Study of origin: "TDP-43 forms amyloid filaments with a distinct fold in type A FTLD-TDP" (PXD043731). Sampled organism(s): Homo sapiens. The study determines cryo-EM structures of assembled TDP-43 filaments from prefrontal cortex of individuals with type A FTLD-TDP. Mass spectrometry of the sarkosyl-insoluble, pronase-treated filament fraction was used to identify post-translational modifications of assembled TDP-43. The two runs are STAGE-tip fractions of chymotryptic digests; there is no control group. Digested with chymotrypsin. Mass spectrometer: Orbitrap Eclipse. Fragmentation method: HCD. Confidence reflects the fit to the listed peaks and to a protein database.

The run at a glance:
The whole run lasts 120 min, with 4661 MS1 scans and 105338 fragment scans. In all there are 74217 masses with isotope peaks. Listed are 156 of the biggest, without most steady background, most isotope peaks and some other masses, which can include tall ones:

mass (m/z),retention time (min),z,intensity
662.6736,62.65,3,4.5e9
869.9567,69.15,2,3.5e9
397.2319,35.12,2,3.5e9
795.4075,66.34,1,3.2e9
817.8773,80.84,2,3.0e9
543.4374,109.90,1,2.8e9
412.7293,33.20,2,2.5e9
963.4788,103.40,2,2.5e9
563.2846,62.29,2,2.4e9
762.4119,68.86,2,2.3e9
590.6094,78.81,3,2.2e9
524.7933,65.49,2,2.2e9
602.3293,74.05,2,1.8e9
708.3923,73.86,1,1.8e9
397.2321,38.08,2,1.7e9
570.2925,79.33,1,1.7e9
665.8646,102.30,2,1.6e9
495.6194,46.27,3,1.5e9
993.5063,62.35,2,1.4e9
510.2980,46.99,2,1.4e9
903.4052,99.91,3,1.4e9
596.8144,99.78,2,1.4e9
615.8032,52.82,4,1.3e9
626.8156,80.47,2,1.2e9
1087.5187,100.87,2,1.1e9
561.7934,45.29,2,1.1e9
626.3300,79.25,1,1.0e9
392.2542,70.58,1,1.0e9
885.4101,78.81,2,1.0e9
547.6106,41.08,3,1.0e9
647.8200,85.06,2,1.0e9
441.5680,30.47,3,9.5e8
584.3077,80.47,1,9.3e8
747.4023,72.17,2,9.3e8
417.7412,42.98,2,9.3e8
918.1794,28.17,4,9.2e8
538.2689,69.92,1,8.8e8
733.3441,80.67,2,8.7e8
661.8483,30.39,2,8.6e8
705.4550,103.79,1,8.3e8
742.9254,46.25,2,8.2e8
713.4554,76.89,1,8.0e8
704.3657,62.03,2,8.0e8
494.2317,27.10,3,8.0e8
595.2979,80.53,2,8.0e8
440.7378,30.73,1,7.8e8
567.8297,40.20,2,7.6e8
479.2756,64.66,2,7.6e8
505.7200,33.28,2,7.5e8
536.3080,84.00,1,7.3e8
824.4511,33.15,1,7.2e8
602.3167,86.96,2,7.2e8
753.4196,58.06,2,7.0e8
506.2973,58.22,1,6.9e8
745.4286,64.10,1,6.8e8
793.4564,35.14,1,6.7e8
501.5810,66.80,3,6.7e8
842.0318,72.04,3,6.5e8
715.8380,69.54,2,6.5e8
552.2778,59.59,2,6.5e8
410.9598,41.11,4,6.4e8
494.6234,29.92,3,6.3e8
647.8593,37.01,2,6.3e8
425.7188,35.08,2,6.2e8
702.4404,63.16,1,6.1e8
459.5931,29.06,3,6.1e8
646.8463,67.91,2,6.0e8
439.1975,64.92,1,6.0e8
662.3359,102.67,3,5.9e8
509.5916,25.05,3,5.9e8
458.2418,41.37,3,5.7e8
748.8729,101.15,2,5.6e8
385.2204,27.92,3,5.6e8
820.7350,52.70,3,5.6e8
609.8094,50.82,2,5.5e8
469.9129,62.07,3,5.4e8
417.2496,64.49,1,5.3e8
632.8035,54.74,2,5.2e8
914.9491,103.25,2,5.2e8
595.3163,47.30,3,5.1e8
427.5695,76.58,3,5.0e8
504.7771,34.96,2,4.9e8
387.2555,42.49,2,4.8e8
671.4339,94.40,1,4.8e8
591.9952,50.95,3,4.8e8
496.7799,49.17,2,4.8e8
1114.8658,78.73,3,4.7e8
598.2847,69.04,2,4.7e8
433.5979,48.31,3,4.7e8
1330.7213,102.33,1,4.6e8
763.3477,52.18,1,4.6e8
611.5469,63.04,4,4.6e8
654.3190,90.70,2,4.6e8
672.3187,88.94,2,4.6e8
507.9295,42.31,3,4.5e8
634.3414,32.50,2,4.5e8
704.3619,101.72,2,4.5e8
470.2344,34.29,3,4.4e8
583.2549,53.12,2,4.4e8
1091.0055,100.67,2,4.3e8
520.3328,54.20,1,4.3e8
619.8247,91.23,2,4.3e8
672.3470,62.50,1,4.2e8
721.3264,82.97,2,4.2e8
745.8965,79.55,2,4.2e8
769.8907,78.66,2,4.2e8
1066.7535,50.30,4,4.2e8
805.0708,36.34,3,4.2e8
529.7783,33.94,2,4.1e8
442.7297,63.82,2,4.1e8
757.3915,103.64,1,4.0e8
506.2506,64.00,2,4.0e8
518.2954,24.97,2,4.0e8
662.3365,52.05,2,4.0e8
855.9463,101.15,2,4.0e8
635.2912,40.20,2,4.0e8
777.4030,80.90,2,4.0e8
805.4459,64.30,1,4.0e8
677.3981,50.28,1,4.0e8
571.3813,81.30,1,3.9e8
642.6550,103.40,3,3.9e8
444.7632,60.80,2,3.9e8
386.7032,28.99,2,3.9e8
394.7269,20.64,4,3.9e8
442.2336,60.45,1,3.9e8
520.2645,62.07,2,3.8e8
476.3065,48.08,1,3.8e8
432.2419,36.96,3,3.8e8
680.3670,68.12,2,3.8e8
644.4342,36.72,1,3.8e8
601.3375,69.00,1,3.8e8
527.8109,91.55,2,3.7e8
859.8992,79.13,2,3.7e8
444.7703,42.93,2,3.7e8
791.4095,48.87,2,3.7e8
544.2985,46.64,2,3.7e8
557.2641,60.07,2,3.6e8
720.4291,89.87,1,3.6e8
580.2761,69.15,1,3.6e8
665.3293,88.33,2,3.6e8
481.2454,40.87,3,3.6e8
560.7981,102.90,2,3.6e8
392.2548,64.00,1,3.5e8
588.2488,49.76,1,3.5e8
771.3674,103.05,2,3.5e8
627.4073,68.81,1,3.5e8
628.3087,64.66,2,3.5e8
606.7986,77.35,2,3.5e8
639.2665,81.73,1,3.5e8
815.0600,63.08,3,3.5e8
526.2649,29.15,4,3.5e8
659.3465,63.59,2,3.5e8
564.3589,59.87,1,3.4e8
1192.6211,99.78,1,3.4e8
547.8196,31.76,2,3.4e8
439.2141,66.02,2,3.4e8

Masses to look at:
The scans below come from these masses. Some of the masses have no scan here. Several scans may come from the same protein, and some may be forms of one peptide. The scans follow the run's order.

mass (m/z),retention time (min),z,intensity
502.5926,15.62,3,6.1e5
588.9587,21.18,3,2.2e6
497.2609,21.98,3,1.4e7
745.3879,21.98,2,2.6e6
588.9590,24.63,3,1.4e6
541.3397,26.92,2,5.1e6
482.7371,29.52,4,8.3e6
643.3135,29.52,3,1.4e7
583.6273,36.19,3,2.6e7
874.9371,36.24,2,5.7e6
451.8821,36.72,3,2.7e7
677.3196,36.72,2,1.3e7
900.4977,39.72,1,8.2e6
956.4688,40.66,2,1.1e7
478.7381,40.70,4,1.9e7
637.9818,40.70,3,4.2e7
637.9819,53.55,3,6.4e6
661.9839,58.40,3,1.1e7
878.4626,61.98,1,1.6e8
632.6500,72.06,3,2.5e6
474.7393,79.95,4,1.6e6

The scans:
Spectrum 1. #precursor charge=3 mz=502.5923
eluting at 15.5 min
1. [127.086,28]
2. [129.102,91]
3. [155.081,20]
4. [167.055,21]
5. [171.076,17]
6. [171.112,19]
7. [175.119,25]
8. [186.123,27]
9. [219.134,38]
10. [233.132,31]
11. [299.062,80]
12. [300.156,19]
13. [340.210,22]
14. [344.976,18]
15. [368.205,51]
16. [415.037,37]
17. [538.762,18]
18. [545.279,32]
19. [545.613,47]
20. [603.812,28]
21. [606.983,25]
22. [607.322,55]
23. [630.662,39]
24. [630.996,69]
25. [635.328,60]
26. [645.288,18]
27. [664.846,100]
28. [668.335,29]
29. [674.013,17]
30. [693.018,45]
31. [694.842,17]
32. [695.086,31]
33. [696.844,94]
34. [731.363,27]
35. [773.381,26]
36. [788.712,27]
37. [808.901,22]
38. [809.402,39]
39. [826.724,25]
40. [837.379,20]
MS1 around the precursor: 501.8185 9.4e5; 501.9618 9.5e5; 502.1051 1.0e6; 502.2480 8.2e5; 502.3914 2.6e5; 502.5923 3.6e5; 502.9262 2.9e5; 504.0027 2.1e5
Assignments:
mz,ion
171.112,b_2
175.119,y_1
300.156,b_3
538.762,y_8-NH3^2
603.812,y_9^2
645.288,y_5-CH4SO
664.846,y_11-CH4SO^2
668.335,y_10^2
696.844,y_11^2
773.381,y_6-CH4SO
837.379,y_6
Top candidate: LGELQKKEEEM[Oxidation]R (90%)
Source protein: Septin-11 (SEPTIN11, Q9NVA2) (or a close relative)

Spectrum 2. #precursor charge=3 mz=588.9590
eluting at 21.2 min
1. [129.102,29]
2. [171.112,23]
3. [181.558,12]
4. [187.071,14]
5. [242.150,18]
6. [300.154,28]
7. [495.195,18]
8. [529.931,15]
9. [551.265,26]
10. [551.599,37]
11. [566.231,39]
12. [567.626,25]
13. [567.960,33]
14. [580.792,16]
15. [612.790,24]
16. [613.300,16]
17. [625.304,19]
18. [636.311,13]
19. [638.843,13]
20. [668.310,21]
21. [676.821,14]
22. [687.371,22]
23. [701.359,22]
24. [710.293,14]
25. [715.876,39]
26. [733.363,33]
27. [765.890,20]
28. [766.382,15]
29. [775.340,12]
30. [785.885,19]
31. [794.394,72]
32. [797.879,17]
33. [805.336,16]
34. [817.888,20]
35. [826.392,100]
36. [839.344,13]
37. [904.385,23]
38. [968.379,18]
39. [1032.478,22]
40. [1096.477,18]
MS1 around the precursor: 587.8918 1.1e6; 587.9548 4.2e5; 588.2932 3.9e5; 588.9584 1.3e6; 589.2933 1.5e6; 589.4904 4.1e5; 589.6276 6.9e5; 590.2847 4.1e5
Compared with scan 1, the neutral mass is about 259.10 Da heavier. The peaks in common include that scan's b_2 and b_3. Moved by the same mass, divided by the ion's charge: that scan's y_6 to 1096.477 (y_8 here), y_9^2 to 733.363 (y_11^2 here), y_10^2 to 797.879 (y_12^2 here), y_11^2 to 826.392 (y_13^2 here).
Assignments:
mz,ion
171.112,b_2
300.154,b_3
551.265,y_13^3
551.599,y_13^3 M+1
567.626,precursor-CH4SO^3
567.960,precursor-CH4SO^3 M+1
580.792,y_9-CH4SO^2
612.790,y_9^2
668.310,y_10-NH3^2
676.821,y_10^2
701.359,y_11-CH4SO^2
710.293,y_5
733.363,y_11^2
775.340,y_6-CH4SO
794.394,y_13-CH4SO^2
797.879,y_12^2
817.888,y_13-NH3^2
826.392,y_13^2
839.344,y_6
904.385,y_7-CH4SO
968.379,y_7
1032.478,y_8-CH4SO
1096.477,y_8
Top candidate: LGELQKKEEEM[Oxidation]RQM (80%); or LGELQKKEEEMRQM[Oxidation] (20%)
The fragments leave the site open.
Source protein: Septin-11 (SEPTIN11, Q9NVA2) (or a close relative)

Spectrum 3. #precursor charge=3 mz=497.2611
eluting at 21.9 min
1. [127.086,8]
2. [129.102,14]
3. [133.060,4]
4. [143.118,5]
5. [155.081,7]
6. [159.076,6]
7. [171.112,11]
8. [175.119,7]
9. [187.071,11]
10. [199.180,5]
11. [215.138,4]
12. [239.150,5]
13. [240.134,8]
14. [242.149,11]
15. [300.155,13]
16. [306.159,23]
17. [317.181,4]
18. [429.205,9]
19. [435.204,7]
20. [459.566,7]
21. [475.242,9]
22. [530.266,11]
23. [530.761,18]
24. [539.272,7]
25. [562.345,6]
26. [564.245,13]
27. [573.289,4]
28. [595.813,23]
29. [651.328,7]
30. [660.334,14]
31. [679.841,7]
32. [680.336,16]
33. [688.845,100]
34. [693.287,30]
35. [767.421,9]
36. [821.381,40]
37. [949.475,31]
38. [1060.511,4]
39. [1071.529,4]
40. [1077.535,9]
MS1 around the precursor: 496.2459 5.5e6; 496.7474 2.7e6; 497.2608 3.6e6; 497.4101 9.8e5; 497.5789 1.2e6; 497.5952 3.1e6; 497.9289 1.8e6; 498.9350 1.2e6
Relative to scan 1, the neutral mass is about 15.99 Da lighter. Shared peaks include that scan's b_2, b_3 and y_1. Moved by the same mass, divided by the ion's charge: scan 1's y_6 to 821.381, y_9^2 to 595.813, y_10^2 to 660.334, y_11^2 to 688.845.
Assignments:
mz,ion
143.118,a_2
159.076,int(GE-CO)
171.112,b_2
175.119,y_1
187.071,int(GE)
242.149,int(LQ)
300.155,b_3
306.159,y_2
435.204,y_3
459.566,y_11^3
475.242,y_7^2
530.266,y_8-H2O^2
530.761,y_8-NH3^2
539.272,y_8^2
564.245,y_4
595.813,y_9^2
651.328,y_10-H2O^2
660.334,y_10^2
679.841,y_11-H2O^2
680.336,y_11-NH3^2
688.845,y_11^2
693.287,y_5
821.381,y_6
949.475,y_7
1060.511,y_8-NH3
1077.535,y_8
Top candidate: LGELQKKEEEMR (99%)
Source protein: Septin-11 (SEPTIN11, Q9NVA2) (or a close relative)

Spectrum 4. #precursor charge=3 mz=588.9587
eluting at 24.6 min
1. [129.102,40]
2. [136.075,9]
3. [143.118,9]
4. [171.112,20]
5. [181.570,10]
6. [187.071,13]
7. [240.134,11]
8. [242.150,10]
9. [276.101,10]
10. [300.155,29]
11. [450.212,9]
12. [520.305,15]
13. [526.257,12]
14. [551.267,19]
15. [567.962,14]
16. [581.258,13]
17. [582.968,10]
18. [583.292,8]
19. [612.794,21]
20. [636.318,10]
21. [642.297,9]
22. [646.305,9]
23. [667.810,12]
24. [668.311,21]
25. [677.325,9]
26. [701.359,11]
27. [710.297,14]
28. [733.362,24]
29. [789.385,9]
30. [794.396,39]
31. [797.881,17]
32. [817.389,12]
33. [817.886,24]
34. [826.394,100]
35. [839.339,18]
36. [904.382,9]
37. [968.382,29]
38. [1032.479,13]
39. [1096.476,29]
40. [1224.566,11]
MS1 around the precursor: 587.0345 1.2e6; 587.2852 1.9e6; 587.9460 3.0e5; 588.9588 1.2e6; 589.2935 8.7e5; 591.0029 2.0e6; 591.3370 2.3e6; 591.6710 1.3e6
Compared with scan 1, this peptide measures about 259.10 Da heavier. Shared peaks include that scan's b_2 and b_3. Shifted by that mass, divided by the ion's charge: that scan's y_6 to 1096.476 (y_8 here), y_9^2 to 733.362 (y_11^2 here), y_10^2 to 797.881 (y_12^2 here), y_11^2 to 826.394 (y_13^2 here).
Assignments:
mz,ion
143.118,a_2
171.112,b_2
187.071,int(GE)
242.150,int(LQ)
276.101,y_2-H2O
300.155,b_3
450.212,y_3
551.267,y_13^3
581.258,y_4
612.794,y_9^2
667.810,y_10-H2O^2
668.311,y_10-NH3^2
701.359,y_11-CH4SO^2
710.297,y_5
733.362,y_11^2
794.396,y_13-CH4SO^2
797.881,y_12^2
817.389,y_13-H2O^2
817.886,y_13-NH3^2
826.394,y_13^2
839.339,y_6
904.382,y_7-CH4SO
968.382,y_7
1032.479,y_8-CH4SO
1096.476,y_8
1224.566,y_9
Top candidate: LGELQKKEEEMRQM[Oxidation] (98%)
Source protein: Septin-11 (SEPTIN11, Q9NVA2) (or a close relative)

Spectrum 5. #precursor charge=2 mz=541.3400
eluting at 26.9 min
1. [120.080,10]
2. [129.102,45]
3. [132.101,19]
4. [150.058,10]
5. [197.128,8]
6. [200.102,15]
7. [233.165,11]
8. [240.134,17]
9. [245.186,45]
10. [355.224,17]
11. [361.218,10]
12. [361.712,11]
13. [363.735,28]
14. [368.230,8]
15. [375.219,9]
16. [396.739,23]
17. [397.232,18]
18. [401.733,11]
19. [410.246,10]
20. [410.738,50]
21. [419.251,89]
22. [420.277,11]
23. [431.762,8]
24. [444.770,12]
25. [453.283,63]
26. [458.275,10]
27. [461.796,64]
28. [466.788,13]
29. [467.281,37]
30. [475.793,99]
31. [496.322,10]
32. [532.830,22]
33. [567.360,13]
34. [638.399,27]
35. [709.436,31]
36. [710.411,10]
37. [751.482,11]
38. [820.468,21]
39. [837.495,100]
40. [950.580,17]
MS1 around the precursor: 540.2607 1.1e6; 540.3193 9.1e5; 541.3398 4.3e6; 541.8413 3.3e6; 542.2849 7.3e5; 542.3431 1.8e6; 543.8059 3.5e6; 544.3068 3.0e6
Assignments:
mz,ion
132.101,y_1
200.102,int(AQ)
240.134,b_2
245.186,y_2
355.224,b_7^2
368.230,b_3
410.246,b_8-H2O^2
410.738,b_8-NH3^2
419.251,b_8^2
466.788,b_9-H2O^2
467.281,b_9-NH3^2
475.793,b_9^2
496.322,b_4
532.830,precursor-NH3^2
567.360,b_5
638.399,b_6
709.436,b_7
820.468,b_8-NH3
837.495,b_8
950.580,b_9
Top candidate: [Gln->pyro-Glu]-QKKKAAAQLL (99%)
Source protein: Septin-11 (SEPTIN11, Q9NVA2)

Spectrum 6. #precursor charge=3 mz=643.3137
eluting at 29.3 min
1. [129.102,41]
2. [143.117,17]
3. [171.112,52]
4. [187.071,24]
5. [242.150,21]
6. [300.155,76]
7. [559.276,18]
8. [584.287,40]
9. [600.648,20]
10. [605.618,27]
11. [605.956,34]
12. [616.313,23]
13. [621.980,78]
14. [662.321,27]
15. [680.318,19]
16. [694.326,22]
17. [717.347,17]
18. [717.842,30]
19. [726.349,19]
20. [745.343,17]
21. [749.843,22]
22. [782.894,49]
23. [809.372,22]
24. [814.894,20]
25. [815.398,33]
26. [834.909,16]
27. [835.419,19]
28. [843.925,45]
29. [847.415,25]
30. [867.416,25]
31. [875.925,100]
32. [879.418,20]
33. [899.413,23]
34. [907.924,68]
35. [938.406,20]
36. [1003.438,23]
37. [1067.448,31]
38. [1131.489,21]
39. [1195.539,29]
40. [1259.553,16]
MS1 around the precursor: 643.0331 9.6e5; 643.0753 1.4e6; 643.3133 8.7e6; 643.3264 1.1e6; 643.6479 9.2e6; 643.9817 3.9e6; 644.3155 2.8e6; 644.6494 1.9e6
Compared with scan 4, this peptide measures about 163.07 Da heavier. The peaks in common include that scan's b_2 and b_3. Shifted by that mass, divided by the ion's charge: scan 4's y_8 to 1259.553 (y_9 here), y_9^2 to 694.326 (y_10^2 here), y_11^2 to 814.894 (y_12^2 here), y_12^2 to 879.418 (y_13^2 here), y_13^2 to 907.924 (y_14^2 here).
Assignments:
mz,ion
143.117,a_2
171.112,b_2
300.155,b_3
605.618,y_14^3
605.956,y_14^3 M+1
621.980,precursor-CH4SO^3
662.321,y_10-CH4SO^2
680.318,y_5-CH4SO
694.326,y_10^2
749.843,y_11-NH3^2
782.894,y_12-CH4SO^2
814.894,y_12^2
815.398,y_12^2 M+1
847.415,y_13-CH4SO^2
875.925,y_14-CH4SO^2
879.418,y_13^2
899.413,y_14-NH3^2
907.924,y_14^2
938.406,y_7-CH4SO
1067.448,y_8-CH4SO
1195.539,y_9-CH4SO
1259.553,y_9
Top candidate: LGELQKKEEEM[Oxidation]RQM[Oxidation]F (90%)
Source protein: Septin-11 (SEPTIN11, Q9NVA2) (or a close relative)

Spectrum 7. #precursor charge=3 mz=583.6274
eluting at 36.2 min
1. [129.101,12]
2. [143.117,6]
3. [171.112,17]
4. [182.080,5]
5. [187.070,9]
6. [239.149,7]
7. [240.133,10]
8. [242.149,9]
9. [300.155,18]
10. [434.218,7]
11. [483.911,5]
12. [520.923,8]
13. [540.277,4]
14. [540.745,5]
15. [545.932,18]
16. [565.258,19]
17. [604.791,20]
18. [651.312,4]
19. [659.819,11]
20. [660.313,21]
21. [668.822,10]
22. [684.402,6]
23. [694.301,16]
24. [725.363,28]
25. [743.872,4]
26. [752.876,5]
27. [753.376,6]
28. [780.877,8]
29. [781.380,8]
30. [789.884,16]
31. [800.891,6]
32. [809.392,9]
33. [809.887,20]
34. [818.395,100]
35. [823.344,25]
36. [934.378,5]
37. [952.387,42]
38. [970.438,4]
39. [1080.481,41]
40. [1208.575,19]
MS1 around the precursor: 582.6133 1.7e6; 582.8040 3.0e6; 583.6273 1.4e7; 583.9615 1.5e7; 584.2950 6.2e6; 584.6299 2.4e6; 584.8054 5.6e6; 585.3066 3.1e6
Compared with scan 4, the neutral mass is about 15.99 Da lighter. Recurring here: scan 4's b_2 and b_3. Shifted by that mass: that scan's y_3 to 434.218, y_4 to 565.258, y_5 to 694.301, y_6 to 823.344, y_7 to 952.387.
Assignments:
mz,ion
143.117,a_2
171.112,b_2
187.070,int(GE)
242.149,int(LQ)
300.155,b_3
434.218,y_3
483.911,y_11^3
540.745,y_8^2
545.932,y_13^3
565.258,y_4
604.791,y_9^2
659.819,y_10-H2O^2
660.313,y_10-NH3^2
668.822,y_10^2
694.301,y_5
725.363,y_11^2
780.877,y_12-H2O^2
781.380,y_12-H2O^2 M+1
789.884,y_12^2
809.392,y_13-H2O^2
809.887,y_13-NH3^2
818.395,y_13^2
823.344,y_6
934.378,y_7-H2O
952.387,y_7
1080.481,y_8
1208.575,y_9
Top candidate: LGELQKKEEEMRQM (99%)
Source protein: Septin-11 (SEPTIN11, Q9NVA2) (or a close relative)

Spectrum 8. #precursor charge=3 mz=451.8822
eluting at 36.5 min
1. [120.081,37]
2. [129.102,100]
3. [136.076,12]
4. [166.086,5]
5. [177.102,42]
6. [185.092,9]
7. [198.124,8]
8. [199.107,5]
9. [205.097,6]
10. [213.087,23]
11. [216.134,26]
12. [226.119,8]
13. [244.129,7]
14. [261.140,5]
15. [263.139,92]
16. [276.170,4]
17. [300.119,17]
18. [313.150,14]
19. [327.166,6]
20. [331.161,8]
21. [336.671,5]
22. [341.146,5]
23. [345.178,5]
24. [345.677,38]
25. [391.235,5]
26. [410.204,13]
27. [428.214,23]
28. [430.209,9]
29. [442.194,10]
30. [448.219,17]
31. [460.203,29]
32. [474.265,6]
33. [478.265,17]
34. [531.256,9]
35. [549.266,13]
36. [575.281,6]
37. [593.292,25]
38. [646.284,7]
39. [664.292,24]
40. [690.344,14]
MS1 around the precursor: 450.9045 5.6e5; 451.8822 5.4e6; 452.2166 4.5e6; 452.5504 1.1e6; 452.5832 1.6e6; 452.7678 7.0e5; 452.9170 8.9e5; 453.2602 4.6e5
Assignments:
mz,ion
120.081,imm(F)
166.086,y_1
177.102,a_2
185.092,int(DP-CO)
198.124,int(SK-H2O)
205.097,b_2
213.087,int(DP)
216.134,int(SK)
244.129,int(KD)
263.139,y_2
276.170,int(FK)
300.119,int(PDS)
313.150,int(DSK-H2O)
327.166,int(KDT-H2O)
331.161,int(DSK)
336.671,y_6-H2O^2
345.178,int(KDT)
345.677,y_6^2
391.235,y_3
428.214,int(PDSK)
430.209,b_4-H2O
448.219,b_4
460.203,int(KDTD)
478.265,y_4
531.256,b_5-H2O
549.266,b_5
593.292,y_5
646.284,b_6-H2O
664.292,b_6
690.344,y_6
Top candidate: GFKDTDPDSKPF (99%)
Source protein: Septin-11 (SEPTIN11, Q9NVA2) (or a close relative)

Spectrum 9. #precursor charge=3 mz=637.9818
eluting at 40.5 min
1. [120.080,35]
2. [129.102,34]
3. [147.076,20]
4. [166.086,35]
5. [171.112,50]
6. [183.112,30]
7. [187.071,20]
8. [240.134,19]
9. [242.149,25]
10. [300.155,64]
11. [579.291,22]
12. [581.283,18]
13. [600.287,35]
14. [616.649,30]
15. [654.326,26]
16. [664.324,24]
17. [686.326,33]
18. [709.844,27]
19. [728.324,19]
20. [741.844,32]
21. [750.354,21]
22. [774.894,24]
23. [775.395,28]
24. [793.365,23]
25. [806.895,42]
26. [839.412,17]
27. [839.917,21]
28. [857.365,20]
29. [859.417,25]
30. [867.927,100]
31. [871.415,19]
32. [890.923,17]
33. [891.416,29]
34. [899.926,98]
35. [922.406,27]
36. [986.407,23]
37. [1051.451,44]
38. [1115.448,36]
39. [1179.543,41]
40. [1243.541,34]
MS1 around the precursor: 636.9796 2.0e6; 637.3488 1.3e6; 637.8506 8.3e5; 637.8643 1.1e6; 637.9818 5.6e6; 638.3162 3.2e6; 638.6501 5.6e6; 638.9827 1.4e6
Relative to scan 6, the neutral mass is about 16.00 Da lighter. Shared peaks include scan 6's b_2 and b_3. Shifted by that mass, divided by the ion's charge: scan 6's y_9 to 1243.541, y_10^2 to 686.326, y_12^2 to 806.895, y_13^2 to 871.415, y_14^2 to 899.926.
Assignments:
mz,ion
120.080,imm(F)
166.086,y_1
171.112,b_2
187.071,int(GE)
242.149,int(LQ)
300.155,b_3
581.283,y_4
600.287,y_14^3
616.649,precursor-CH4SO^3
654.326,y_10-CH4SO^2
664.324,y_5-CH4SO
686.326,y_10^2
728.324,y_5
741.844,y_11-NH3^2
750.354,y_11^2
774.894,y_12-CH4SO^2
775.395,y_12-CH4SO^2 M+1
793.365,y_6-CH4SO
806.895,y_12^2
839.412,y_13-CH4SO^2
839.917,y_13-CH4SO^2 M+1
857.365,y_6
867.927,y_14-CH4SO^2
871.415,y_13^2
890.923,y_14-H2O^2
891.416,y_14-NH3^2
899.926,y_14^2
922.406,y_7-CH4SO
986.407,y_7
1051.451,y_8-CH4SO
1115.448,y_8
1179.543,y_9-CH4SO
1243.541,y_9
Top candidate: LGELQKKEEEM[Oxidation]RQMF (85%); or LGELQKKEEEMRQM[Oxidation]F (15%)
The fragments leave the site open.
Source protein: Septin-11 (SEPTIN11, Q9NVA2) (or a close relative)

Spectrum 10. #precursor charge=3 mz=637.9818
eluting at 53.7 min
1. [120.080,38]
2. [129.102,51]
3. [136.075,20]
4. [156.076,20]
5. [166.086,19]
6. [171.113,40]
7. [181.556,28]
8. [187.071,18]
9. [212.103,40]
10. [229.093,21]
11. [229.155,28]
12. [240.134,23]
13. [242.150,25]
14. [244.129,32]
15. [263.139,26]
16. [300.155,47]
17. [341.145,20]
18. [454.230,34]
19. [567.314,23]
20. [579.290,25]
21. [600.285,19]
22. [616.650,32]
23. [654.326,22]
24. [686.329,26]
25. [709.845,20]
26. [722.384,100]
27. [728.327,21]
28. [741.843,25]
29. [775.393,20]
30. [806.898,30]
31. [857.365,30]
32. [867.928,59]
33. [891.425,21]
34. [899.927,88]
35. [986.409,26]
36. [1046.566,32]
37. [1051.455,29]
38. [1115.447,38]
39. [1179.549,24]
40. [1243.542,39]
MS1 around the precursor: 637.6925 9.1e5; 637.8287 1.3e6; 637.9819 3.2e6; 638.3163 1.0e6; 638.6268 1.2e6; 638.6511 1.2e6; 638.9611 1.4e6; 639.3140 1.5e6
Same precursor as scan 9, but 13 min later. Shared peaks include scan 9's y_6, y_7, y_8, y_9, y_10^2, y_12^2, y_14^2 and y_14^3.
Assignments:
mz,ion
120.080,imm(F)
166.086,y_1
171.113,b_2
300.155,b_3
600.285,y_14^3
616.650,precursor-CH4SO^3
654.326,y_10-CH4SO^2
686.329,y_10^2
728.327,y_5
741.843,y_11-NH3^2
806.898,y_12^2
857.365,y_6
867.928,y_14-CH4SO^2
891.425,y_14-NH3^2
899.927,y_14^2
986.409,y_7
1051.455,y_8-CH4SO
1115.447,y_8
1179.549,y_9-CH4SO
1243.542,y_9
Top candidate: LGELQKKEEEM[Oxidation]RQMF (55%); or LGELQKKEEEMRQM[Oxidation]F (45%)
The fragments leave the site open.
Source protein: Septin-11 (SEPTIN11, Q9NVA2) (or a close relative)

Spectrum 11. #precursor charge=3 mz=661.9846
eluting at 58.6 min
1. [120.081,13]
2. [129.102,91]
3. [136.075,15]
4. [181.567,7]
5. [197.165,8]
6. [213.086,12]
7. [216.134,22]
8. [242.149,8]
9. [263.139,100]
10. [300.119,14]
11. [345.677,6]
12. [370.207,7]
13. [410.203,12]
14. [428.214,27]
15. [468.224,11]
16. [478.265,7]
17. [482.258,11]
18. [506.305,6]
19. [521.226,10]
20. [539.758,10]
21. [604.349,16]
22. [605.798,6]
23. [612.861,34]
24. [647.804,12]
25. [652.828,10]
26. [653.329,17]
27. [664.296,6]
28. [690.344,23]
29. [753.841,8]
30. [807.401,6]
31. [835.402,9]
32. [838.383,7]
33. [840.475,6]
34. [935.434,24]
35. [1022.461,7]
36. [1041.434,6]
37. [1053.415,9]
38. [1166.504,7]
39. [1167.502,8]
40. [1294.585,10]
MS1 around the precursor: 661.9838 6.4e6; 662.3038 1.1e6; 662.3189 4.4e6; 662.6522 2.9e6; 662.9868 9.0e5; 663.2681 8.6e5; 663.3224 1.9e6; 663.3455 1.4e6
Relative to scan 8, the neutral mass is about 630.31 Da heavier. Shared peaks include scan 8's y_2, y_4, y_6 and y_6^2. Shifted by that mass: scan 8's b_2 to 835.402 (b_7 here), b_6 to 1294.585 (b_11 here).
Assignments:
mz,ion
120.081,imm(F)
263.139,y_2
300.119,int(PDS)
345.677,y_6^2
428.214,int(PDSK)
478.265,y_4
482.258,b_8^2
539.758,b_9^2
647.804,b_11^2
690.344,y_6
753.841,b_13^2
807.401,a_7
835.402,b_7
1294.585,b_11
Top candidate: KLEEMGFKDTDPDSKPF (90%)
Source protein: Septin-11 (SEPTIN11, Q9NVA2) (or a close relative)

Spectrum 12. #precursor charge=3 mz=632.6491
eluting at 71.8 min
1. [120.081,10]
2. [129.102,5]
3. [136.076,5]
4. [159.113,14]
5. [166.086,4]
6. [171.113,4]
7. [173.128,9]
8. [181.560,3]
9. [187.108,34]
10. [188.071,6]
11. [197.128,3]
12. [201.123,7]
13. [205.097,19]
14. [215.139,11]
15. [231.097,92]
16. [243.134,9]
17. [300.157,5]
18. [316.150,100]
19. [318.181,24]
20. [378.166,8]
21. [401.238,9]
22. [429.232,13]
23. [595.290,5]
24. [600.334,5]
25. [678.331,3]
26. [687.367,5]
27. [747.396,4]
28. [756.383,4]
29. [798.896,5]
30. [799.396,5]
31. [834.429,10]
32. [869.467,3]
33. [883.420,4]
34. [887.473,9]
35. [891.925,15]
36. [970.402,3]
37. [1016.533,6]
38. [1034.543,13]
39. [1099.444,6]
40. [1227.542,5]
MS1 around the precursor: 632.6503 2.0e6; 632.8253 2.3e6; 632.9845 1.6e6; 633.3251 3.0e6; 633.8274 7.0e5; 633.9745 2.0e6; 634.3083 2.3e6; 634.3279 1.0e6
Compared with scan 9, the neutral mass is about 16.00 Da lighter. Recurring here: that scan's b_2, b_3 and y_1. Moved by the same mass, divided by the ion's charge: that scan's y_7 to 970.402, y_8 to 1099.444, y_9 to 1227.542, y_10^2 to 678.331, y_12^2 to 798.896.
Assignments:
mz,ion
120.081,imm(F)
166.086,y_1
171.113,b_2
300.157,b_3
678.331,y_10^2
798.896,y_12^2
799.396,y_12^2 M+1
883.420,y_14-NH3^2
891.925,y_14^2
970.402,y_7
1099.444,y_8
1227.542,y_9
Top candidate: LGELQKKEEEMRQMF (90%)
Source protein: Septin-11 (SEPTIN11, Q9NVA2) (or a close relative)

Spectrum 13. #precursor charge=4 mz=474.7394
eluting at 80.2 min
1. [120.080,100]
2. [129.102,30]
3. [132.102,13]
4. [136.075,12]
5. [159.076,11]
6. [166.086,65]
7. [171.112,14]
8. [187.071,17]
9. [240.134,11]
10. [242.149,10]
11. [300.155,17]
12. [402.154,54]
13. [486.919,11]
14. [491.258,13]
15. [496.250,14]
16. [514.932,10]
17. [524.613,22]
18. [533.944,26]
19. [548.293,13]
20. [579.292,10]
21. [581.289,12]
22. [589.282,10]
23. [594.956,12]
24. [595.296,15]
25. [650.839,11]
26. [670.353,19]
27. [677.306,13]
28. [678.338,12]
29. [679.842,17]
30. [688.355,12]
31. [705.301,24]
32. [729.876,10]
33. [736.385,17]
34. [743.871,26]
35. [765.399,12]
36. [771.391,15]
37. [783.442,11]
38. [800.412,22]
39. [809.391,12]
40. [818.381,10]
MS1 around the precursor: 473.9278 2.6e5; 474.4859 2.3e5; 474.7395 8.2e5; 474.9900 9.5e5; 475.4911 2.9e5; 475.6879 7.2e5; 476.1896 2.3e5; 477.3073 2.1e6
The same neutral mass as scan 12, in a different charge state, but 8 min later. Recurring here: that scan's b_2, b_3 and y_1.
Assignments:
mz,ion
120.080,imm(F)
159.076,int(GE-CO)
166.086,y_1
171.112,b_2
187.071,int(GE)
242.149,int(LQ)
300.155,b_3
491.258,b_12^3
533.944,b_13^3
581.289,y_4
594.956,y_14^3
736.385,b_12^2
800.412,b_13^2
Top candidate: LGELQKKEEEMRQMF (99%)
Source protein: Septin-11 (SEPTIN11, Q9NVA2) (or a close relative)

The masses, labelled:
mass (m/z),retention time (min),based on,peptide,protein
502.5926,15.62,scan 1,LGELQKKEEEM[Oxidation]R,SEPTIN11 (or a close relative)
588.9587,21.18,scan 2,LGELQKKEEEM[Oxidation]RQM (site uncertain),SEPTIN11 (or a close relative)
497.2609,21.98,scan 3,LGELQKKEEEMR,SEPTIN11 (or a close relative)
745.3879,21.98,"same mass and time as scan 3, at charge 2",LGELQKKEEEMR,SEPTIN11 (or a close relative)
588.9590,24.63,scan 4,LGELQKKEEEMRQM[Oxidation],SEPTIN11 (or a close relative)
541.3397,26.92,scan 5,[Gln->pyro-Glu]-QKKKAAAQLL,SEPTIN11
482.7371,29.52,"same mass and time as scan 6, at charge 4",LGELQKKEEEM[Oxidation]RQM[Oxidation]F,SEPTIN11 (or a close relative)
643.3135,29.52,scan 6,LGELQKKEEEM[Oxidation]RQM[Oxidation]F,SEPTIN11 (or a close relative)
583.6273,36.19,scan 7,LGELQKKEEEMRQM,SEPTIN11 (or a close relative)
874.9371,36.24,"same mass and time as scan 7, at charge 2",LGELQKKEEEMRQM,SEPTIN11 (or a close relative)
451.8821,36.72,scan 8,GFKDTDPDSKPF,SEPTIN11 (or a close relative)
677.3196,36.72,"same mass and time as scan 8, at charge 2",GFKDTDPDSKPF,SEPTIN11 (or a close relative)
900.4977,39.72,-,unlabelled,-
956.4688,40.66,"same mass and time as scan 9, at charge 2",LGELQKKEEEM[Oxidation]RQMF (site uncertain),SEPTIN11 (or a close relative)
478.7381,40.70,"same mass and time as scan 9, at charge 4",LGELQKKEEEM[Oxidation]RQMF (site uncertain),SEPTIN11 (or a close relative)
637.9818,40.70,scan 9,LGELQKKEEEM[Oxidation]RQMF (site uncertain),SEPTIN11 (or a close relative)
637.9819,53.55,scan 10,LGELQKKEEEM[Oxidation]RQMF (site uncertain),SEPTIN11 (or a close relative)
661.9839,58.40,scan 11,KLEEMGFKDTDPDSKPF,SEPTIN11 (or a close relative)
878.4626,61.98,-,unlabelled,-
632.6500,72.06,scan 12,LGELQKKEEEMRQMF,SEPTIN11 (or a close relative)
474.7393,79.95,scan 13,LGELQKKEEEMRQMF,SEPTIN11 (or a close relative)

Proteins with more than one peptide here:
- Scans 1, 2, 3, 4, 5, 6, 7, 8, 9, 10, 11, 12 and 13: 6 peptides of Septin-11 (SEPTIN11, Q9NVA2). These scans cover residues 301-317, 331-345 and 396-405 of its 429 residues. 5 of the peptides could also come from a close relative.